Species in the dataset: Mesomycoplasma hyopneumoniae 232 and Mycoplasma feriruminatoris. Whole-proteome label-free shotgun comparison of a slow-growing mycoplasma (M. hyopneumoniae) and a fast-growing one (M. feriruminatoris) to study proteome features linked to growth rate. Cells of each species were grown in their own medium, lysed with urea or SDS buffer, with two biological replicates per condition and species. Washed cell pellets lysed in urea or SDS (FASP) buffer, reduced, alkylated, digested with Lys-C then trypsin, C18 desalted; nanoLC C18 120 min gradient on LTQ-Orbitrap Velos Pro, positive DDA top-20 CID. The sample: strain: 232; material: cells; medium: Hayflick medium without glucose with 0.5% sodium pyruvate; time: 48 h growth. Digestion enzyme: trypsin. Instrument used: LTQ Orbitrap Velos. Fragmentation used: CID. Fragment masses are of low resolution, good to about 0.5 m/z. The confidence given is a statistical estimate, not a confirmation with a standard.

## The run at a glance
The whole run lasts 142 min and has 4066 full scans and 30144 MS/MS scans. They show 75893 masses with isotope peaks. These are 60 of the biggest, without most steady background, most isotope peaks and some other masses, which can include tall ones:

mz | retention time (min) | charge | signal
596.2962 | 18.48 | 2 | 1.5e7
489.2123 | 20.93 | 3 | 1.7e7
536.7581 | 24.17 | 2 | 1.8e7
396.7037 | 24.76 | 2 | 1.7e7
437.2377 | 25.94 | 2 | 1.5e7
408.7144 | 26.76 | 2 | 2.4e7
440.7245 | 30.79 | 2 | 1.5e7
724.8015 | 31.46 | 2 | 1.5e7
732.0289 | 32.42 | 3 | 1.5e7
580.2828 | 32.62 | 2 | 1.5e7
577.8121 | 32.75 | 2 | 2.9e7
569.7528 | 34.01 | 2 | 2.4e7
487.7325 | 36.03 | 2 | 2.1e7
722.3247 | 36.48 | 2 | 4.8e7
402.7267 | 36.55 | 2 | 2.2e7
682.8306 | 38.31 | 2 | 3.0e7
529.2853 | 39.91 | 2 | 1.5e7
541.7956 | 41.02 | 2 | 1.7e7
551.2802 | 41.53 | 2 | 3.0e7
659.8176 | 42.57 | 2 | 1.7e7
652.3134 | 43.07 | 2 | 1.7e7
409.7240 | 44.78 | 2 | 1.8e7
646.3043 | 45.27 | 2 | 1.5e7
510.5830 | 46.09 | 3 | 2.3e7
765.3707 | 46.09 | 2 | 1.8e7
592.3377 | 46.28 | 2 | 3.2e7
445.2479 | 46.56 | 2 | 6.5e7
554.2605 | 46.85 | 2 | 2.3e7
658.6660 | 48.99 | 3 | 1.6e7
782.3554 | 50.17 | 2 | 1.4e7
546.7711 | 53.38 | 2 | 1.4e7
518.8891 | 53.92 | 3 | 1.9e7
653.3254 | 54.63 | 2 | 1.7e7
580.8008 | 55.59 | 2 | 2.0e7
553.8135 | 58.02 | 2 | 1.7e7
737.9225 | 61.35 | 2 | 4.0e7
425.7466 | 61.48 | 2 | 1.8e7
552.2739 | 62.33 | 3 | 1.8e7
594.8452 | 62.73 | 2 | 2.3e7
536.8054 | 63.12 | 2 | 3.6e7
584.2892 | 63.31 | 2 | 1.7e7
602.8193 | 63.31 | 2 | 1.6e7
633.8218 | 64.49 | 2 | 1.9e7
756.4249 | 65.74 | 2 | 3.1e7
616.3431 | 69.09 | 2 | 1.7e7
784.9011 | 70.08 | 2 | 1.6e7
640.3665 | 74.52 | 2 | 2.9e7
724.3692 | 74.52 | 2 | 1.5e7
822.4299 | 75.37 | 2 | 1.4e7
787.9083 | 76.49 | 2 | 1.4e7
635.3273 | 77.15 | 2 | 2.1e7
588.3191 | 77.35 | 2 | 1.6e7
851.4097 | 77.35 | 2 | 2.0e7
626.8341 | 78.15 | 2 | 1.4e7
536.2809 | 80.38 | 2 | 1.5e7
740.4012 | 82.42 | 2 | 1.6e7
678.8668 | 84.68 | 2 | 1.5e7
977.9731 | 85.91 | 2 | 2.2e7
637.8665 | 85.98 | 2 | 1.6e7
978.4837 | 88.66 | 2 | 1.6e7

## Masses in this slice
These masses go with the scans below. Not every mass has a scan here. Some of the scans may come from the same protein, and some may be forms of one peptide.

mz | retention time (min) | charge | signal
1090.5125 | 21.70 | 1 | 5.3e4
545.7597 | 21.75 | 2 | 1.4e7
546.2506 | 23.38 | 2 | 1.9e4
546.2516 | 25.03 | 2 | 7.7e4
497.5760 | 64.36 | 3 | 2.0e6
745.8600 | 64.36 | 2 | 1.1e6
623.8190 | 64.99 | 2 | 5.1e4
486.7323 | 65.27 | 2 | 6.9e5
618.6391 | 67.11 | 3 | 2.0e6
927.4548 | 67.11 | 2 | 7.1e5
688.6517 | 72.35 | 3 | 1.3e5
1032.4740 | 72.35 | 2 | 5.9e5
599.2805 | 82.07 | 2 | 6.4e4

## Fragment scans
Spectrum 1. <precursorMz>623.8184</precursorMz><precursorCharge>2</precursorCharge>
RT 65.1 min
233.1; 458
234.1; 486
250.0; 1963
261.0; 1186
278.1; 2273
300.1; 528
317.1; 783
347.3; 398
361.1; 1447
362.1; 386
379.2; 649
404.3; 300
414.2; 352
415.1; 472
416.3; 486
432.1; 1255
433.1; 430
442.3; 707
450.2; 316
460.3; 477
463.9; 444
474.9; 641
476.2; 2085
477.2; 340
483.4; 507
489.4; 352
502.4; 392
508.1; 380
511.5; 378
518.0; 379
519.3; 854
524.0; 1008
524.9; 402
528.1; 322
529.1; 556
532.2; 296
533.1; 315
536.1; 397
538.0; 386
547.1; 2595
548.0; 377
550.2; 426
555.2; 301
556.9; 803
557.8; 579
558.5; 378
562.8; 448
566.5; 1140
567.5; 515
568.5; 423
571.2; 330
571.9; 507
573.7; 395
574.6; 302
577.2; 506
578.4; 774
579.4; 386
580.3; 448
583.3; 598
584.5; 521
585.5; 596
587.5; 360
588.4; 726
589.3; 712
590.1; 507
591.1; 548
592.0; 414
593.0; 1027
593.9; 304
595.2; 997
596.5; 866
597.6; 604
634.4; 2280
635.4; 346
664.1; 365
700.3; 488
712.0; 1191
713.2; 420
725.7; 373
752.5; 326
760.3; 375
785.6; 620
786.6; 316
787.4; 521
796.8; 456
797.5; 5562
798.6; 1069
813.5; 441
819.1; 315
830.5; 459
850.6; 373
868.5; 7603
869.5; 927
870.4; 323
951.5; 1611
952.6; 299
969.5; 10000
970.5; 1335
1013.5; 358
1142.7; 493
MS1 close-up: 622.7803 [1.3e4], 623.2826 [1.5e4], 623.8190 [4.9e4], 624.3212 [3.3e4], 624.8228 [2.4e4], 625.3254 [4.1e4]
Plausible peptides:
- NYTAYSSILSK (prob. 0.99)
Source protein: P146 adhesin like-protein, p97 paralog (p146, Q5ZZM3, Mesomycoplasma hyopneumoniae)
Identified fragments: 234.1 is y2 | 347.3 is y3 | 460.3 is y4 | 634.4 is y6 | 797.5 is y7 | 868.5 is y8 | 969.5 is y9 | 278.1 is b2 | 379.2 is b3 | 450.2 is b4 | 700.3 is b6 | 787.4 is b7 | 1013.5 is b9 | 442.3 is y4-H2O | 951.5 is y9-H2O | 261.0 is b2-NH3 | 361.1 is b3-H2O | 432.1 is b4-H2O | 595.2 is b5-H2O | 250.0 is a2 | 635.4 is y6 13C | 798.6 is y7 13C | 869.5 is y8 13C | 952.6 is y9-H2O 13C | 970.5 is y9 13C

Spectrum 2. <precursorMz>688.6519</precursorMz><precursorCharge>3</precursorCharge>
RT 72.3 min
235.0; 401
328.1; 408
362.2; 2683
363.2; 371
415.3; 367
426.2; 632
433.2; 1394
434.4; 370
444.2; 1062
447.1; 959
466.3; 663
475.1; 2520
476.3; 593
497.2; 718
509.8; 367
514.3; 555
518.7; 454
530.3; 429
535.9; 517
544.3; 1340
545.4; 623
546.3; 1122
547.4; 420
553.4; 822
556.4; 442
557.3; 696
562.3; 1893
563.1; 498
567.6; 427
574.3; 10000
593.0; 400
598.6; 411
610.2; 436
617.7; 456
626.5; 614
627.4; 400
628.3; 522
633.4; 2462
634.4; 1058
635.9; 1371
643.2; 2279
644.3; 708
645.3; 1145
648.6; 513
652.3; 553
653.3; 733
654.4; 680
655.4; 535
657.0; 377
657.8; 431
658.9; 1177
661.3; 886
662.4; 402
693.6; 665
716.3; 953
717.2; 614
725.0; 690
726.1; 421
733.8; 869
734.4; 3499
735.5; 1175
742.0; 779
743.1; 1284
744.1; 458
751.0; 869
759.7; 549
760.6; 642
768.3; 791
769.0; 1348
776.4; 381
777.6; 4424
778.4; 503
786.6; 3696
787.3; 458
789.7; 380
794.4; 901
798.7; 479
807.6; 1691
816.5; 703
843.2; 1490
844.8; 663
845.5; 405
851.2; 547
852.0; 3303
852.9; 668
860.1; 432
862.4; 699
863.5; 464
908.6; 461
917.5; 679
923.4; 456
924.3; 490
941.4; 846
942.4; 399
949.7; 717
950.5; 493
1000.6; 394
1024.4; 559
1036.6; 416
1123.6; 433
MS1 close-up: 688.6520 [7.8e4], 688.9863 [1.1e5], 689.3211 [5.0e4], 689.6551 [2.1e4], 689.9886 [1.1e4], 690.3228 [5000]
Plausible peptides:
- ETDFSVDFSSSQTSLASQK (prob. 0.99)
Source protein: P146 adhesin like-protein, p97 paralog (p146, Q5ZZM3, Mesomycoplasma hyopneumoniae)
Identified fragments: 362.2 is y3 | 433.2 is y4 | 546.3 is y5 | 633.4 is y6 | 734.4 is y7 | 862.4 is y8 | 635.9 is y12++ | 743.1 is y14++ | 786.6 is y15++ | 917.5 is y17++ | 794.4 is b7 | 941.4 is b8 | 716.3 is b13++ | 852.0 is b16++ | 553.4 is y11-H2O++ | 777.6 is y15-H2O++ | 328.1 is b3-H2O | 661.3 is b6-H2O | 751.0 is b14-H2O++ | 807.6 is b15-H2O++ | 475.1 is y9++ or b4-H2O | 562.3 is y11++ or b5-H2O | 363.2 is y3 13C | 434.4 is y4 13C | 547.4 is y5 13C | 634.4 is y6 13C | 662.4 is b6-H2O 13C | 735.5 is y7 13C | 863.5 is y8 13C | 942.4 is b8 13C

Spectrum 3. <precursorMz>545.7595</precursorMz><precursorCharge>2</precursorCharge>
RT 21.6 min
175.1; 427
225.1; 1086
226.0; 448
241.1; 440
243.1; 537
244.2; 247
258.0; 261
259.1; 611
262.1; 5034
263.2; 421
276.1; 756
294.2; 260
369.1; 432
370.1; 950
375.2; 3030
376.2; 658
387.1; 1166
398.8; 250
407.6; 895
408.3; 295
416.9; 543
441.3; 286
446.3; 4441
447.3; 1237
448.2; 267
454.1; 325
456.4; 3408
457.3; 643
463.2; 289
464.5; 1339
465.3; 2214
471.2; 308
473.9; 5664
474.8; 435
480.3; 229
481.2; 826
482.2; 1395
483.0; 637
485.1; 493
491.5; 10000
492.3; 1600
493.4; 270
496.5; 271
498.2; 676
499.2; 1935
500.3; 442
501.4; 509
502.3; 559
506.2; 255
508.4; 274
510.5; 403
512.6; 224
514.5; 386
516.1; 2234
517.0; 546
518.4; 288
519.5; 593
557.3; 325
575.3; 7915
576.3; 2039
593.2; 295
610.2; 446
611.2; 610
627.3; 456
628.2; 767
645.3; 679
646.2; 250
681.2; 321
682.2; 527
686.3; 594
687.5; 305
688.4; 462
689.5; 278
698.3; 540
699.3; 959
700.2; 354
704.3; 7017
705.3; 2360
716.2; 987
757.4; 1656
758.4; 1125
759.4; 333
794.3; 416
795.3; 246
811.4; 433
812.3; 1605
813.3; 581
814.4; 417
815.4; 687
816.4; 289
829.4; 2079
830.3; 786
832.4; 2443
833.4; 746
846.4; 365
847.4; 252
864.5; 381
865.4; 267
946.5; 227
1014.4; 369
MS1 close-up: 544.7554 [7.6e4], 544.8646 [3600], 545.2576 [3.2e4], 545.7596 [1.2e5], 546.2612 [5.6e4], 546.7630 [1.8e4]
Plausible peptides:
- SGNQEEAISR (prob. 0.99)
Source protein: P146 adhesin like-protein, p97 paralog (p146, Q5ZZM3, Mesomycoplasma hyopneumoniae)
Identified fragments: 175.1 is y1 | 262.1 is y2 | 375.2 is y3 | 446.3 is y4 | 575.3 is y5 | 704.3 is y6 | 832.4 is y7 | 946.5 is y8 | 473.9 is y8++ | 259.1 is b3 | 387.1 is b4 | 516.1 is b5 | 645.3 is b6 | 716.2 is b7 | 829.4 is b8 | 557.3 is y5-H2O | 686.3 is y6-H2O | 815.4 is y7-NH3 | 241.1 is b3-H2O | 369.1 is b4-H2O | 370.1 is b4-NH3 | 498.2 is b5-H2O | 499.2 is b5-NH3 | 627.3 is b6-H2O | 628.2 is b6-NH3 | 698.3 is b7-H2O | 699.3 is b7-NH3 | 811.4 is b8-H2O | 812.3 is b8-NH3 | 376.2 is y3 13C | 447.3 is y4 13C | 500.3 is b5-NH3 13C | 517.0 is b5 13C | 576.3 is y5 13C | 646.2 is b6 13C | 687.5 is y6-H2O 13C | 700.2 is b7-NH3 13C | 705.3 is y6 13C | 813.3 is b8-NH3 13C | 816.4 is y7-NH3 13C | 830.3 is b8 13C | 833.4 is y7 13C

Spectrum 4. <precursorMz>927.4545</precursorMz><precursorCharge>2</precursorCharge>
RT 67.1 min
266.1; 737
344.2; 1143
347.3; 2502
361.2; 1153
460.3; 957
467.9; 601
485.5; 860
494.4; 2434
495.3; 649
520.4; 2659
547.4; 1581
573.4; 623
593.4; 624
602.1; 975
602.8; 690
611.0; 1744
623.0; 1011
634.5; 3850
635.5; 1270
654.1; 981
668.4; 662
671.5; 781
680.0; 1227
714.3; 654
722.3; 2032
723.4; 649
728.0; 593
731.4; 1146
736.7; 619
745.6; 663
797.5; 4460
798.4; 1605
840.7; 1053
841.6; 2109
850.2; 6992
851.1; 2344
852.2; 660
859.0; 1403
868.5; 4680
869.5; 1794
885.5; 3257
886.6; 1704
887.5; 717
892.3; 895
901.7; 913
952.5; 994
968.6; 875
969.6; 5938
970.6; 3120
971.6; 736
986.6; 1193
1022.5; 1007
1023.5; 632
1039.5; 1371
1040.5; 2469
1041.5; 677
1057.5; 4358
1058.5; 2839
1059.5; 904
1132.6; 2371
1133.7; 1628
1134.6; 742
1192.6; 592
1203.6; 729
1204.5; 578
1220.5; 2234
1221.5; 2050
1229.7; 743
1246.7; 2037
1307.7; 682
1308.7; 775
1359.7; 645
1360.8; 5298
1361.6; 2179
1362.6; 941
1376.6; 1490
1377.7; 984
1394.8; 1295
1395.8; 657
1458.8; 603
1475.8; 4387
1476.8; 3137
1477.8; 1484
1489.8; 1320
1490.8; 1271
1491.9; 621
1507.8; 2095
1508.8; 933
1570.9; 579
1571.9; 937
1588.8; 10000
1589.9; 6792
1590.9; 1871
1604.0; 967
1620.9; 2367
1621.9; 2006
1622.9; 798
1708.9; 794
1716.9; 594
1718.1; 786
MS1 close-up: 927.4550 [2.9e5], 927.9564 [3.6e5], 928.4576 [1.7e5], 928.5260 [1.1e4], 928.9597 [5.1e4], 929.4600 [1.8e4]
Against scan 1, this peptide measures about 607.27 Da heavier. Shared peaks include that scan's y3, y4, y6, y7, y8 and y9. Shifted by that mass: scan 1's b2 to 885.5 (b7 here), b3 to 986.6 (b8 here), b4 to 1057.5 (b9 here), b6 to 1307.7 (b11 here), b7 to 1394.8 (b12 here).
Plausible peptides:
- HQLDNNYTAYSSILSK (prob. 0.99)
Source protein: P146 adhesin like-protein, p97 paralog (p146, Q5ZZM3, Mesomycoplasma hyopneumoniae)
Identified fragments: 347.3 is y3 | 460.3 is y4 | 547.4 is y5 | 634.5 is y6 | 797.5 is y7 | 868.5 is y8 | 969.6 is y9 | 485.5 is y9++ | 1132.6 is y10 | 1246.7 is y11 | 1360.8 is y12 | 1475.8 is y13 | 1588.8 is y14 | 1716.9 is y15 | 859.0 is y15++ | 266.1 is b2 | 494.4 is b4 | 722.3 is b6 | 885.5 is b7 | 986.6 is b8 | 1057.5 is b9 | 1220.5 is b10 | 611.0 is b10++ | 1307.7 is b11 | 1394.8 is b12 | 1507.8 is b13 | 1620.9 is b14 | 1229.7 is y11-NH3 | 1458.8 is y13-NH3 | 1570.9 is y14-H2O | 850.2 is y15-H2O++ | 361.2 is b3-H2O | 1039.5 is b9-H2O | 1040.5 is b9-NH3 | 1203.6 is b10-NH3 | 1376.6 is b12-H2O | 1489.8 is b13-H2O | 1192.6 is a10 | 495.3 is b4 13C | 635.5 is y6 13C | 723.4 is b6 13C | 798.4 is y7 13C | 869.5 is y8 13C | 886.6 is b7 13C | 970.6 is y9 13C | 1041.5 is b9-NH3 13C | 1058.5 is b9 13C | 1133.7 is y10 13C | 1204.5 is b10-NH3 13C | 1221.5 is b10 13C | 1361.6 is y12 13C | 1395.8 is b12 13C | 1476.8 is y13 13C | 1490.8 is b13-H2O 13C | 1508.8 is b13 13C | 1589.9 is y14 13C | 1621.9 is b14 13C | 1718.1 is y15 13C

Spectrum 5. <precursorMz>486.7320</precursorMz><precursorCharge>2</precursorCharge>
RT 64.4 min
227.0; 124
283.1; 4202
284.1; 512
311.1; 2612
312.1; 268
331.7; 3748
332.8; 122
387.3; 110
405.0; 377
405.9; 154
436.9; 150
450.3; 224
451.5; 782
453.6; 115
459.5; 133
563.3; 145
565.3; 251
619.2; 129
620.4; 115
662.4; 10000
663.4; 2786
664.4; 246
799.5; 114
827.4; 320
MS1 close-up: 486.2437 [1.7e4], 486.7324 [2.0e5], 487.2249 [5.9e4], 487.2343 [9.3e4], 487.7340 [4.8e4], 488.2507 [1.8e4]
Plausible peptides:
- YFPDFQR (prob. 0.75)
Source protein: P146 adhesin like-protein, p97 paralog (p146, Q5ZZM3, Mesomycoplasma hyopneumoniae), if the peptide is right
Identified fragments: 450.3 is y3 | 565.3 is y4 | 662.4 is y5 | 331.7 is y5++ | 311.1 is b2 | 283.1 is a2 | 663.4 is y5 13C

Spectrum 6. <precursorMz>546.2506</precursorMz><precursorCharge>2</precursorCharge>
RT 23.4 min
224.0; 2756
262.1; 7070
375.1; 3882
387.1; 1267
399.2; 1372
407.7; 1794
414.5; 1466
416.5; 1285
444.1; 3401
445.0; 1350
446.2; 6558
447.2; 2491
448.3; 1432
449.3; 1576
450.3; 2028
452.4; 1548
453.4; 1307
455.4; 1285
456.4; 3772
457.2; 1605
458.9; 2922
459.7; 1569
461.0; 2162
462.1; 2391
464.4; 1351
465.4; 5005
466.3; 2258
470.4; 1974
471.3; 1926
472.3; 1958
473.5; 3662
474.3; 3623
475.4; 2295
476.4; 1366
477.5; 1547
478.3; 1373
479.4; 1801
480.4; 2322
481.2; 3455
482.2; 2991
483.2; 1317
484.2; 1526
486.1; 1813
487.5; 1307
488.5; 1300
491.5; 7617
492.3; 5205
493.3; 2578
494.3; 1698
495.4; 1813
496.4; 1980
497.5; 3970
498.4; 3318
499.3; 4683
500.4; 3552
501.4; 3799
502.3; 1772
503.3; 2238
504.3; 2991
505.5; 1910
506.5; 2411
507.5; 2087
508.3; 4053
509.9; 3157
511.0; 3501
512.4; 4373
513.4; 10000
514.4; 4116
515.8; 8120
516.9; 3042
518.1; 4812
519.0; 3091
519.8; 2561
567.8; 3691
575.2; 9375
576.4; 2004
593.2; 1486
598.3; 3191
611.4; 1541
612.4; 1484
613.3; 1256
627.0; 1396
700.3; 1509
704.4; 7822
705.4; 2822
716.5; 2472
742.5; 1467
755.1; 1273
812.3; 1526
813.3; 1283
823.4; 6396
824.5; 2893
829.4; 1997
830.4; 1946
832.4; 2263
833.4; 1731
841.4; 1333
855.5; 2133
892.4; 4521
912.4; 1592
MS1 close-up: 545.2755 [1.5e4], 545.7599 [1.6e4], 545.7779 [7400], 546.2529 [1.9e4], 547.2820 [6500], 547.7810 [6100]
Relative to scan 3, this peptide measures about 0.98 Da heavier. Recurring here: scan 3's y2, y3, y4, y5, y6 and y7.
Plausible peptides:
- SGN(deam)QEEAISR (prob. 0.75)
- SGNQ(deam)EEAISR (prob. 0.15)
The peaks do not settle the modification site.
Source protein: P146 adhesin like-protein, p97 paralog (p146, Q5ZZM3, Mesomycoplasma hyopneumoniae)
Identified fragments for the first candidate: 262.1 is y2 | 375.1 is y3 | 446.2 is y4 | 575.2 is y5 | 704.4 is y6 | 832.4 is y7 | 447.2 is y4 13C | 576.4 is y5 13C | 705.4 is y6 13C

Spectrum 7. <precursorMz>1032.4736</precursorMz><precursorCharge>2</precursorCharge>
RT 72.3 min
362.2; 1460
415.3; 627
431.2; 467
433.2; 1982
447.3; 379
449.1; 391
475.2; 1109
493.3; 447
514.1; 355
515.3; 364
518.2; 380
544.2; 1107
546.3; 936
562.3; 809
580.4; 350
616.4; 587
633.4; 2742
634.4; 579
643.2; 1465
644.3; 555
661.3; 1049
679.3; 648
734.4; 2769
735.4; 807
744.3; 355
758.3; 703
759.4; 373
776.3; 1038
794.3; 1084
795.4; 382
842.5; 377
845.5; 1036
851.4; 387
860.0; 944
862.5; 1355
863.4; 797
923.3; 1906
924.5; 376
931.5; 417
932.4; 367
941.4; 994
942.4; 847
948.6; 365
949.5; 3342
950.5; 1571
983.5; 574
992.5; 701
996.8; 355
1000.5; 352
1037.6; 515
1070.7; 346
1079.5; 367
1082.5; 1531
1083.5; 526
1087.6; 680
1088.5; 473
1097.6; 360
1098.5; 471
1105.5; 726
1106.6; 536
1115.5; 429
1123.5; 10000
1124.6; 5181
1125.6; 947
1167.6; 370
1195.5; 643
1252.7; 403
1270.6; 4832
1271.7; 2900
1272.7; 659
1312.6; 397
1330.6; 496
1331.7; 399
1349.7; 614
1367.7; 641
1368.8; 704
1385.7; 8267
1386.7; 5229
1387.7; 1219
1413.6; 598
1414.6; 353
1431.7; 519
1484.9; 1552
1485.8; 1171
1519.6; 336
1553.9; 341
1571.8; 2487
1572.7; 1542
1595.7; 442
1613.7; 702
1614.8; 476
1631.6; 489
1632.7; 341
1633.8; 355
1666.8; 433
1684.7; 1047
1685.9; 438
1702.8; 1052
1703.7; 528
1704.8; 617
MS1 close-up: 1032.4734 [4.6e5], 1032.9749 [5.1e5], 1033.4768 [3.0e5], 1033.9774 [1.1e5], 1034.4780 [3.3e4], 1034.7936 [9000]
The same neutral mass as scan 2, at another charge and at about the same time. The peaks in common include scan 2's b7, b8, y3, y4, y5, y6, y7 and y8.
Plausible peptides:
- ETDFSVDFSSSQTSLASQK (prob. 0.99)
Source protein: P146 adhesin like-protein, p97 paralog (p146, Q5ZZM3, Mesomycoplasma hyopneumoniae)
Identified fragments: 362.2 is y3 | 433.2 is y4 | 546.3 is y5 | 633.4 is y6 | 734.4 is y7 | 862.5 is y8 | 949.5 is y9 | 1123.5 is y11 | 1270.6 is y12 | 1385.7 is y13 | 1484.9 is y14 | 1571.8 is y15 | 860.0 is y16++ | 493.3 is b4 | 679.3 is b6 | 794.3 is b7 | 941.4 is b8 | 1115.5 is b10 | 1330.6 is b12 | 1431.7 is b13 | 1631.6 is b15 | 1702.8 is b16 | 415.3 is y4-H2O | 616.4 is y6-NH3 | 845.5 is y8-NH3 | 931.5 is y9-H2O | 1105.5 is y11-H2O | 1252.7 is y12-H2O | 1367.7 is y13-H2O | 475.2 is b4-H2O | 661.3 is b6-H2O | 776.3 is b7-H2O | 923.3 is b8-H2O | 1312.6 is b12-H2O | 1413.6 is b13-H2O | 1613.7 is b15-H2O | 1684.7 is b16-H2O | 562.3 is b5-H2O or y11++ | 634.4 is y6 13C | 735.4 is y7 13C | 795.4 is b7 13C | 863.4 is y8 13C | 924.5 is b8-H2O 13C | 950.5 is y9 13C | 1124.6 is y11 13C | 1271.7 is y12 13C | 1331.7 is b12 13C | 1386.7 is y13 13C | 1485.8 is y14 13C | 1572.7 is y15 13C | 1632.7 is b15 13C | 1703.7 is b16 13C

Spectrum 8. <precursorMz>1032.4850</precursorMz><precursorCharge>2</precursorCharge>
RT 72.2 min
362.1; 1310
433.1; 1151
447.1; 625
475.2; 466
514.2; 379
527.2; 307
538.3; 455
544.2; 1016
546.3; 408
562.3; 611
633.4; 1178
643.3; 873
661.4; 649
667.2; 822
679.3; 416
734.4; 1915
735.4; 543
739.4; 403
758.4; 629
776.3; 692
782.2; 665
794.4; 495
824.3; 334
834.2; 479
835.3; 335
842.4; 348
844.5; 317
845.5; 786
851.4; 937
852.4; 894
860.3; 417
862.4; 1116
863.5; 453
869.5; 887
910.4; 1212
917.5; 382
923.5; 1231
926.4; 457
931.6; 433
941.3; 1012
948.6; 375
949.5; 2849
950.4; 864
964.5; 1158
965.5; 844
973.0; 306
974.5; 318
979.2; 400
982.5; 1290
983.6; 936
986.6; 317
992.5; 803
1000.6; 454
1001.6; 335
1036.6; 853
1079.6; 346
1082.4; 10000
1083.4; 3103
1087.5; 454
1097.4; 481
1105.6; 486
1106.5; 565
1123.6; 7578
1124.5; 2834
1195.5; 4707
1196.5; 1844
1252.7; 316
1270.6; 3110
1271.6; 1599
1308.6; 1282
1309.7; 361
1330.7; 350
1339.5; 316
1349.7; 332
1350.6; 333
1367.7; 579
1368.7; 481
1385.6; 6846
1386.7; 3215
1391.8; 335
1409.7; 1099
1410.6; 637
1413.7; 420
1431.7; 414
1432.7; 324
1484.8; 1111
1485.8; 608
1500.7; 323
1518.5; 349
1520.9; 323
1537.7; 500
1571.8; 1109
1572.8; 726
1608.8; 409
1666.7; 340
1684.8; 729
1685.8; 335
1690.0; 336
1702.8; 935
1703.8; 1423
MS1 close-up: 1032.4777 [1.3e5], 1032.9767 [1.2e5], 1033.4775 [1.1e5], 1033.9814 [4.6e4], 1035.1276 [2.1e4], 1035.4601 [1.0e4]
The same neutral mass as scan 2, at another charge and at about the same time. Shared peaks include scan 2's b8, y3, y4, y5, y6, y7, y8 and y17++.
Plausible peptides:
- ETDFSVDFSSSQTSLASQK (prob. 0.90)
Source protein: P146 adhesin like-protein, p97 paralog (p146, Q5ZZM3, Mesomycoplasma hyopneumoniae)
Identified fragments: 362.1 is y3 | 433.1 is y4 | 546.3 is y5 | 633.4 is y6 | 734.4 is y7 | 862.4 is y8 | 949.5 is y9 | 1036.6 is y10 | 1123.6 is y11 | 1270.6 is y12 | 1385.6 is y13 | 1484.8 is y14 | 1571.8 is y15 | 917.5 is y17++ | 679.3 is b6 | 794.4 is b7 | 941.3 is b8 | 1431.7 is b13 | 1702.8 is b16 | 844.5 is y8-H2O | 845.5 is y8-NH3 | 1105.6 is y11-H2O | 1106.5 is y11-NH3 | 475.2 is b4-H2O | 661.4 is b6-H2O | 776.3 is b7-H2O | 923.5 is b8-H2O | 1097.4 is b10-H2O | 1500.7 is b14-H2O | 1087.5 is a10 | 735.4 is y7 13C | 863.5 is y8 13C | 950.4 is y9 13C | 1124.5 is y11 13C | 1271.6 is y12 13C | 1386.7 is y13 13C | 1432.7 is b13 13C | 1485.8 is y14 13C | 1572.8 is y15 13C

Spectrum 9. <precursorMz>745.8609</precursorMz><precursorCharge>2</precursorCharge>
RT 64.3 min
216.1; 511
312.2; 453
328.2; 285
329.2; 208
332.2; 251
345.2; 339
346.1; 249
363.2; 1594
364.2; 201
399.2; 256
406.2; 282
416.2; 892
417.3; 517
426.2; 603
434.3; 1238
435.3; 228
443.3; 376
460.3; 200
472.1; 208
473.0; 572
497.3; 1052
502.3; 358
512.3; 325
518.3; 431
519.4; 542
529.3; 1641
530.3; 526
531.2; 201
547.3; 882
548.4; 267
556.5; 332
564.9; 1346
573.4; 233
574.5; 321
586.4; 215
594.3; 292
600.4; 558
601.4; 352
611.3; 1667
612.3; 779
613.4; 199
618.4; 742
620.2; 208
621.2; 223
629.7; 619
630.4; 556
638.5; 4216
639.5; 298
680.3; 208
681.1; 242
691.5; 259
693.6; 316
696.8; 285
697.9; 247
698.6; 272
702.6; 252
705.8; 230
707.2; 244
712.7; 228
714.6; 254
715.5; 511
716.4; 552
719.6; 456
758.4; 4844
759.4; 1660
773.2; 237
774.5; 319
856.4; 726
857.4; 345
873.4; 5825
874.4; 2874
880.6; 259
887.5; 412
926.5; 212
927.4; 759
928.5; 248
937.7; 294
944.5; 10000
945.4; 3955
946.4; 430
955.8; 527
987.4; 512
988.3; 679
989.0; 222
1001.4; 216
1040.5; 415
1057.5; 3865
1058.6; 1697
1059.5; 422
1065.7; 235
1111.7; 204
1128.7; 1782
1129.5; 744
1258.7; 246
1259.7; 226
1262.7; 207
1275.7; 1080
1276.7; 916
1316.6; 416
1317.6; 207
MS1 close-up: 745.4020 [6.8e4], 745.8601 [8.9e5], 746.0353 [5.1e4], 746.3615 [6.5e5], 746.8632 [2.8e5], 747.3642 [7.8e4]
Plausible peptides:
- SQFALADFNANHR (prob. 0.99)
Source protein: P146 adhesin like-protein, p97 paralog (p146, Q5ZZM3, Mesomycoplasma hyopneumoniae)
Identified fragments: 312.2 is y2 | 426.2 is y3 | 497.3 is y4 | 611.3 is y5 | 758.4 is y6 | 873.4 is y7 | 944.5 is y8 | 1057.5 is y9 | 1128.7 is y10 | 564.9 is y10++ | 1275.7 is y11 | 638.5 is y11++ | 216.1 is b2 | 363.2 is b3 | 434.3 is b4 | 547.3 is b5 | 618.4 is b6 | 1065.7 is b10 | 1316.6 is b12 | 594.3 is y5-NH3 | 856.4 is y7-NH3 | 926.5 is y8-H2O | 1040.5 is y9-NH3 | 1258.7 is y11-NH3 | 345.2 is b3-H2O | 416.2 is b4-H2O | 529.3 is b5-H2O | 600.4 is b6-H2O | 715.5 is b7-H2O | 716.4 is b7-NH3 | 406.2 is a4 | 519.4 is a5 | 364.2 is b3 13C | 435.3 is b4 13C | 548.4 is b5 13C | 612.3 is y5 13C | 759.4 is y6 13C | 857.4 is y7-NH3 13C | 874.4 is y7 13C | 945.4 is y8 13C | 1058.6 is y9 13C | 1129.5 is y10 13C | 1259.7 is y11-NH3 13C | 1276.7 is y11 13C | 1317.6 is b12 13C

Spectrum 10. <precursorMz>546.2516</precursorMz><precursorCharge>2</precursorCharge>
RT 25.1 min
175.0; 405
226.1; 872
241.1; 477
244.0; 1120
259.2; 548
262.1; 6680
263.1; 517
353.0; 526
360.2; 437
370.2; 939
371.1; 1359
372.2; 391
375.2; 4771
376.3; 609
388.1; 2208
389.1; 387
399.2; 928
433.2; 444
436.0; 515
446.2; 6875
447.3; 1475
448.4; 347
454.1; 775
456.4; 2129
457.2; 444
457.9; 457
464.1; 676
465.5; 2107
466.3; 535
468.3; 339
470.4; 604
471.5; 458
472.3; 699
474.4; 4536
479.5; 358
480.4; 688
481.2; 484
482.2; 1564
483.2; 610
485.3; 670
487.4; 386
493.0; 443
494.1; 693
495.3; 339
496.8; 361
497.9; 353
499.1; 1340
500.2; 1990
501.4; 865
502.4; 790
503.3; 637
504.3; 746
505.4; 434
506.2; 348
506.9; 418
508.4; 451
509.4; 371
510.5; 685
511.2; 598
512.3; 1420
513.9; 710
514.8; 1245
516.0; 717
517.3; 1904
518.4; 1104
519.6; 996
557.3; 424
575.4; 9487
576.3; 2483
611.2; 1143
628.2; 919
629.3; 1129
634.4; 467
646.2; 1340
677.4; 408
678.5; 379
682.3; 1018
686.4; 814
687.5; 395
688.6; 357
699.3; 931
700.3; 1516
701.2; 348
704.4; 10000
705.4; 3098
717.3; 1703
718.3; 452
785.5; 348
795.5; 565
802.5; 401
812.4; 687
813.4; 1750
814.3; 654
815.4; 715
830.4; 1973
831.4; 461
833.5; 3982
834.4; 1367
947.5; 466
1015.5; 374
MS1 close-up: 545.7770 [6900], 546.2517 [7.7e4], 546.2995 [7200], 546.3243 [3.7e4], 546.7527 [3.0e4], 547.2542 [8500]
Compared with scan 3, this peptide measures about 0.98 Da heavier. The peaks in common include scan 3's b3, y2, y3, y4, y5 and y6.
Plausible peptides:
- SGNQ(deam)EEAISR (prob. 0.95)
- SGN(deam)QEEAISR (prob. 0.05)
The peaks do not settle the modification site.
Source protein: P146 adhesin like-protein, p97 paralog (p146, Q5ZZM3, Mesomycoplasma hyopneumoniae)
Identified fragments for the first candidate: 262.1 is y2 | 375.2 is y3 | 446.2 is y4 | 575.4 is y5 | 704.4 is y6 | 833.5 is y7 | 947.5 is y8 | 474.4 is y8++ | 259.2 is b3 | 388.1 is b4 | 517.3 is b5 | 646.2 is b6 | 717.3 is b7 | 830.4 is b8 | 557.3 is y5-H2O | 686.4 is y6-H2O | 815.4 is y7-H2O | 241.1 is b3-H2O | 370.2 is b4-H2O | 371.1 is b4-NH3 | 499.1 is b5-H2O | 500.2 is b5-NH3 | 628.2 is b6-H2O | 629.3 is b6-NH3 | 699.3 is b7-H2O | 700.3 is b7-NH3 | 812.4 is b8-H2O | 360.2 is a4 | 372.2 is b4-NH3 13C | 376.3 is y3 13C | 389.1 is b4 13C | 447.3 is y4 13C | 501.4 is b5-NH3 13C | 576.3 is y5 13C | 687.5 is y6-H2O 13C | 701.2 is b7-NH3 13C | 705.4 is y6 13C | 718.3 is b7 13C | 831.4 is b8 13C | 834.4 is y7 13C

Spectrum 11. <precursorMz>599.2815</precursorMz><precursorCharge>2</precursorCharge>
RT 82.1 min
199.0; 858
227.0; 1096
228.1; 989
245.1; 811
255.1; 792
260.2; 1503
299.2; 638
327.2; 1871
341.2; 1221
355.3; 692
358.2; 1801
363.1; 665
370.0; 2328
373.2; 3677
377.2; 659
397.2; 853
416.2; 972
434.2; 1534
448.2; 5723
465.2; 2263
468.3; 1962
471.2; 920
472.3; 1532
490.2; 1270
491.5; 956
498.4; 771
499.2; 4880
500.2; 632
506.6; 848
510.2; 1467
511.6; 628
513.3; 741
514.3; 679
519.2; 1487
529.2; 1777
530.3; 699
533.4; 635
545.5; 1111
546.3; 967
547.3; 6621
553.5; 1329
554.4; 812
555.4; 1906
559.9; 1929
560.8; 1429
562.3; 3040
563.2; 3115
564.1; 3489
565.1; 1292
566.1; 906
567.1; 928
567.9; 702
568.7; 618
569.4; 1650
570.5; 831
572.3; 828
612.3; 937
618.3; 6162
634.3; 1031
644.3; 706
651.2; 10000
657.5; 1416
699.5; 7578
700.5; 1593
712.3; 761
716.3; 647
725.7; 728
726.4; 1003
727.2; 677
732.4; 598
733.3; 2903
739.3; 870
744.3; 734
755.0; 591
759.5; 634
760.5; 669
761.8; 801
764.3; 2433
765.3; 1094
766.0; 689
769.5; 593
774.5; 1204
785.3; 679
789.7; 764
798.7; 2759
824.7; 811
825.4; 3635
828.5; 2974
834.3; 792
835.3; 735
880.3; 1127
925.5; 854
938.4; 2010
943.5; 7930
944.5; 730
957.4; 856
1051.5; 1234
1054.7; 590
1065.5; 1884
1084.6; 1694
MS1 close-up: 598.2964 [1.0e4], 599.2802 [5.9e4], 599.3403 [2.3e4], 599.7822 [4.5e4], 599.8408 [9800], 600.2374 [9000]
Relative to scan 9, the neutral mass is about 293.16 Da lighter. Shared peaks include that scan's b3, b4, b5, b6 and b10. Shifted by that mass: scan 9's y6 to 465.2 (y4 here), y8 to 651.2 (y6 here), y9 to 764.3 (y7 here).
Plausible peptides:
- SQFALADFNAN (prob. 0.99)
Source protein: P146 adhesin like-protein, p97 paralog (p146, Q5ZZM3, Mesomycoplasma hyopneumoniae)
Identified fragments: 465.2 is y4 | 651.2 is y6 | 764.3 is y7 | 363.1 is b3 | 434.2 is b4 | 547.3 is b5 | 618.3 is b6 | 733.3 is b7 | 880.3 is b8 | 1065.5 is b10 | 448.2 is y4-NH3 | 563.2 is y5-NH3 | 634.3 is y6-NH3 | 199.0 is b2-NH3 | 416.2 is b4-H2O | 529.2 is b5-H2O | 716.3 is b7-NH3 | 765.3 is y7 13C

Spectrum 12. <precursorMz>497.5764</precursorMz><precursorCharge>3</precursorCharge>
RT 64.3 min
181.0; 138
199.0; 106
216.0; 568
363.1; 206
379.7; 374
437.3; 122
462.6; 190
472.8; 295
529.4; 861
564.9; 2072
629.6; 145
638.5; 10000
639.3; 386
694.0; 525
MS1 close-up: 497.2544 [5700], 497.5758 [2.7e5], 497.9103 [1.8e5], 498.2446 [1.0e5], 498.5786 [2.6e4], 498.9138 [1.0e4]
Same neutral mass as scan 9, at another charge and at about the same time. Shared peaks include that scan's b2, b3, y10++ and y11++.
Plausible peptides:
- SQFALADFNANHR (prob. 0.99)
Source protein: P146 adhesin like-protein, p97 paralog (p146, Q5ZZM3, Mesomycoplasma hyopneumoniae)
Identified fragments: 379.7 is y6++ | 472.8 is y8++ | 564.9 is y10++ | 638.5 is y11++ | 216.0 is b2 | 363.1 is b3 | 529.4 is y9++ or b5-H2O

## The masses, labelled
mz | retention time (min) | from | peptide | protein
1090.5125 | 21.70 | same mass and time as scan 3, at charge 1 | SGNQEEAISR | p146
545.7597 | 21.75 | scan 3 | SGNQEEAISR | p146
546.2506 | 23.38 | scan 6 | SGN(deam)QEEAISR (site uncertain) | p146
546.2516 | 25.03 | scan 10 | SGNQ(deam)EEAISR (site uncertain) | p146
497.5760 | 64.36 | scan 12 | SQFALADFNANHR | p146
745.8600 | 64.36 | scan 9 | SQFALADFNANHR | p146
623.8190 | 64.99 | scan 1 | NYTAYSSILSK | p146
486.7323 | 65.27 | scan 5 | YFPDFQR (uncertain) | p146, if the peptide is right
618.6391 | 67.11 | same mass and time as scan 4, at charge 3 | HQLDNNYTAYSSILSK | p146
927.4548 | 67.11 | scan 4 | HQLDNNYTAYSSILSK | p146
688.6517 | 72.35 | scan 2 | ETDFSVDFSSSQTSLASQK | p146
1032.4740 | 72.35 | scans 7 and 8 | ETDFSVDFSSSQTSLASQK | p146
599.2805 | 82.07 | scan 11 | SQFALADFNAN | p146

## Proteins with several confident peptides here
- Scans 1, 2, 3, 4, 6, 7, 8, 9, 10, 11 and 12: 6 peptides of P146 adhesin like-protein, p97 paralog (p146, Q5ZZM3, Mesomycoplasma hyopneumoniae). These scans cover residues 136-151, 159-171, 186-204 and 221-230 of its 1317 residues. Scan 5 may belong here too.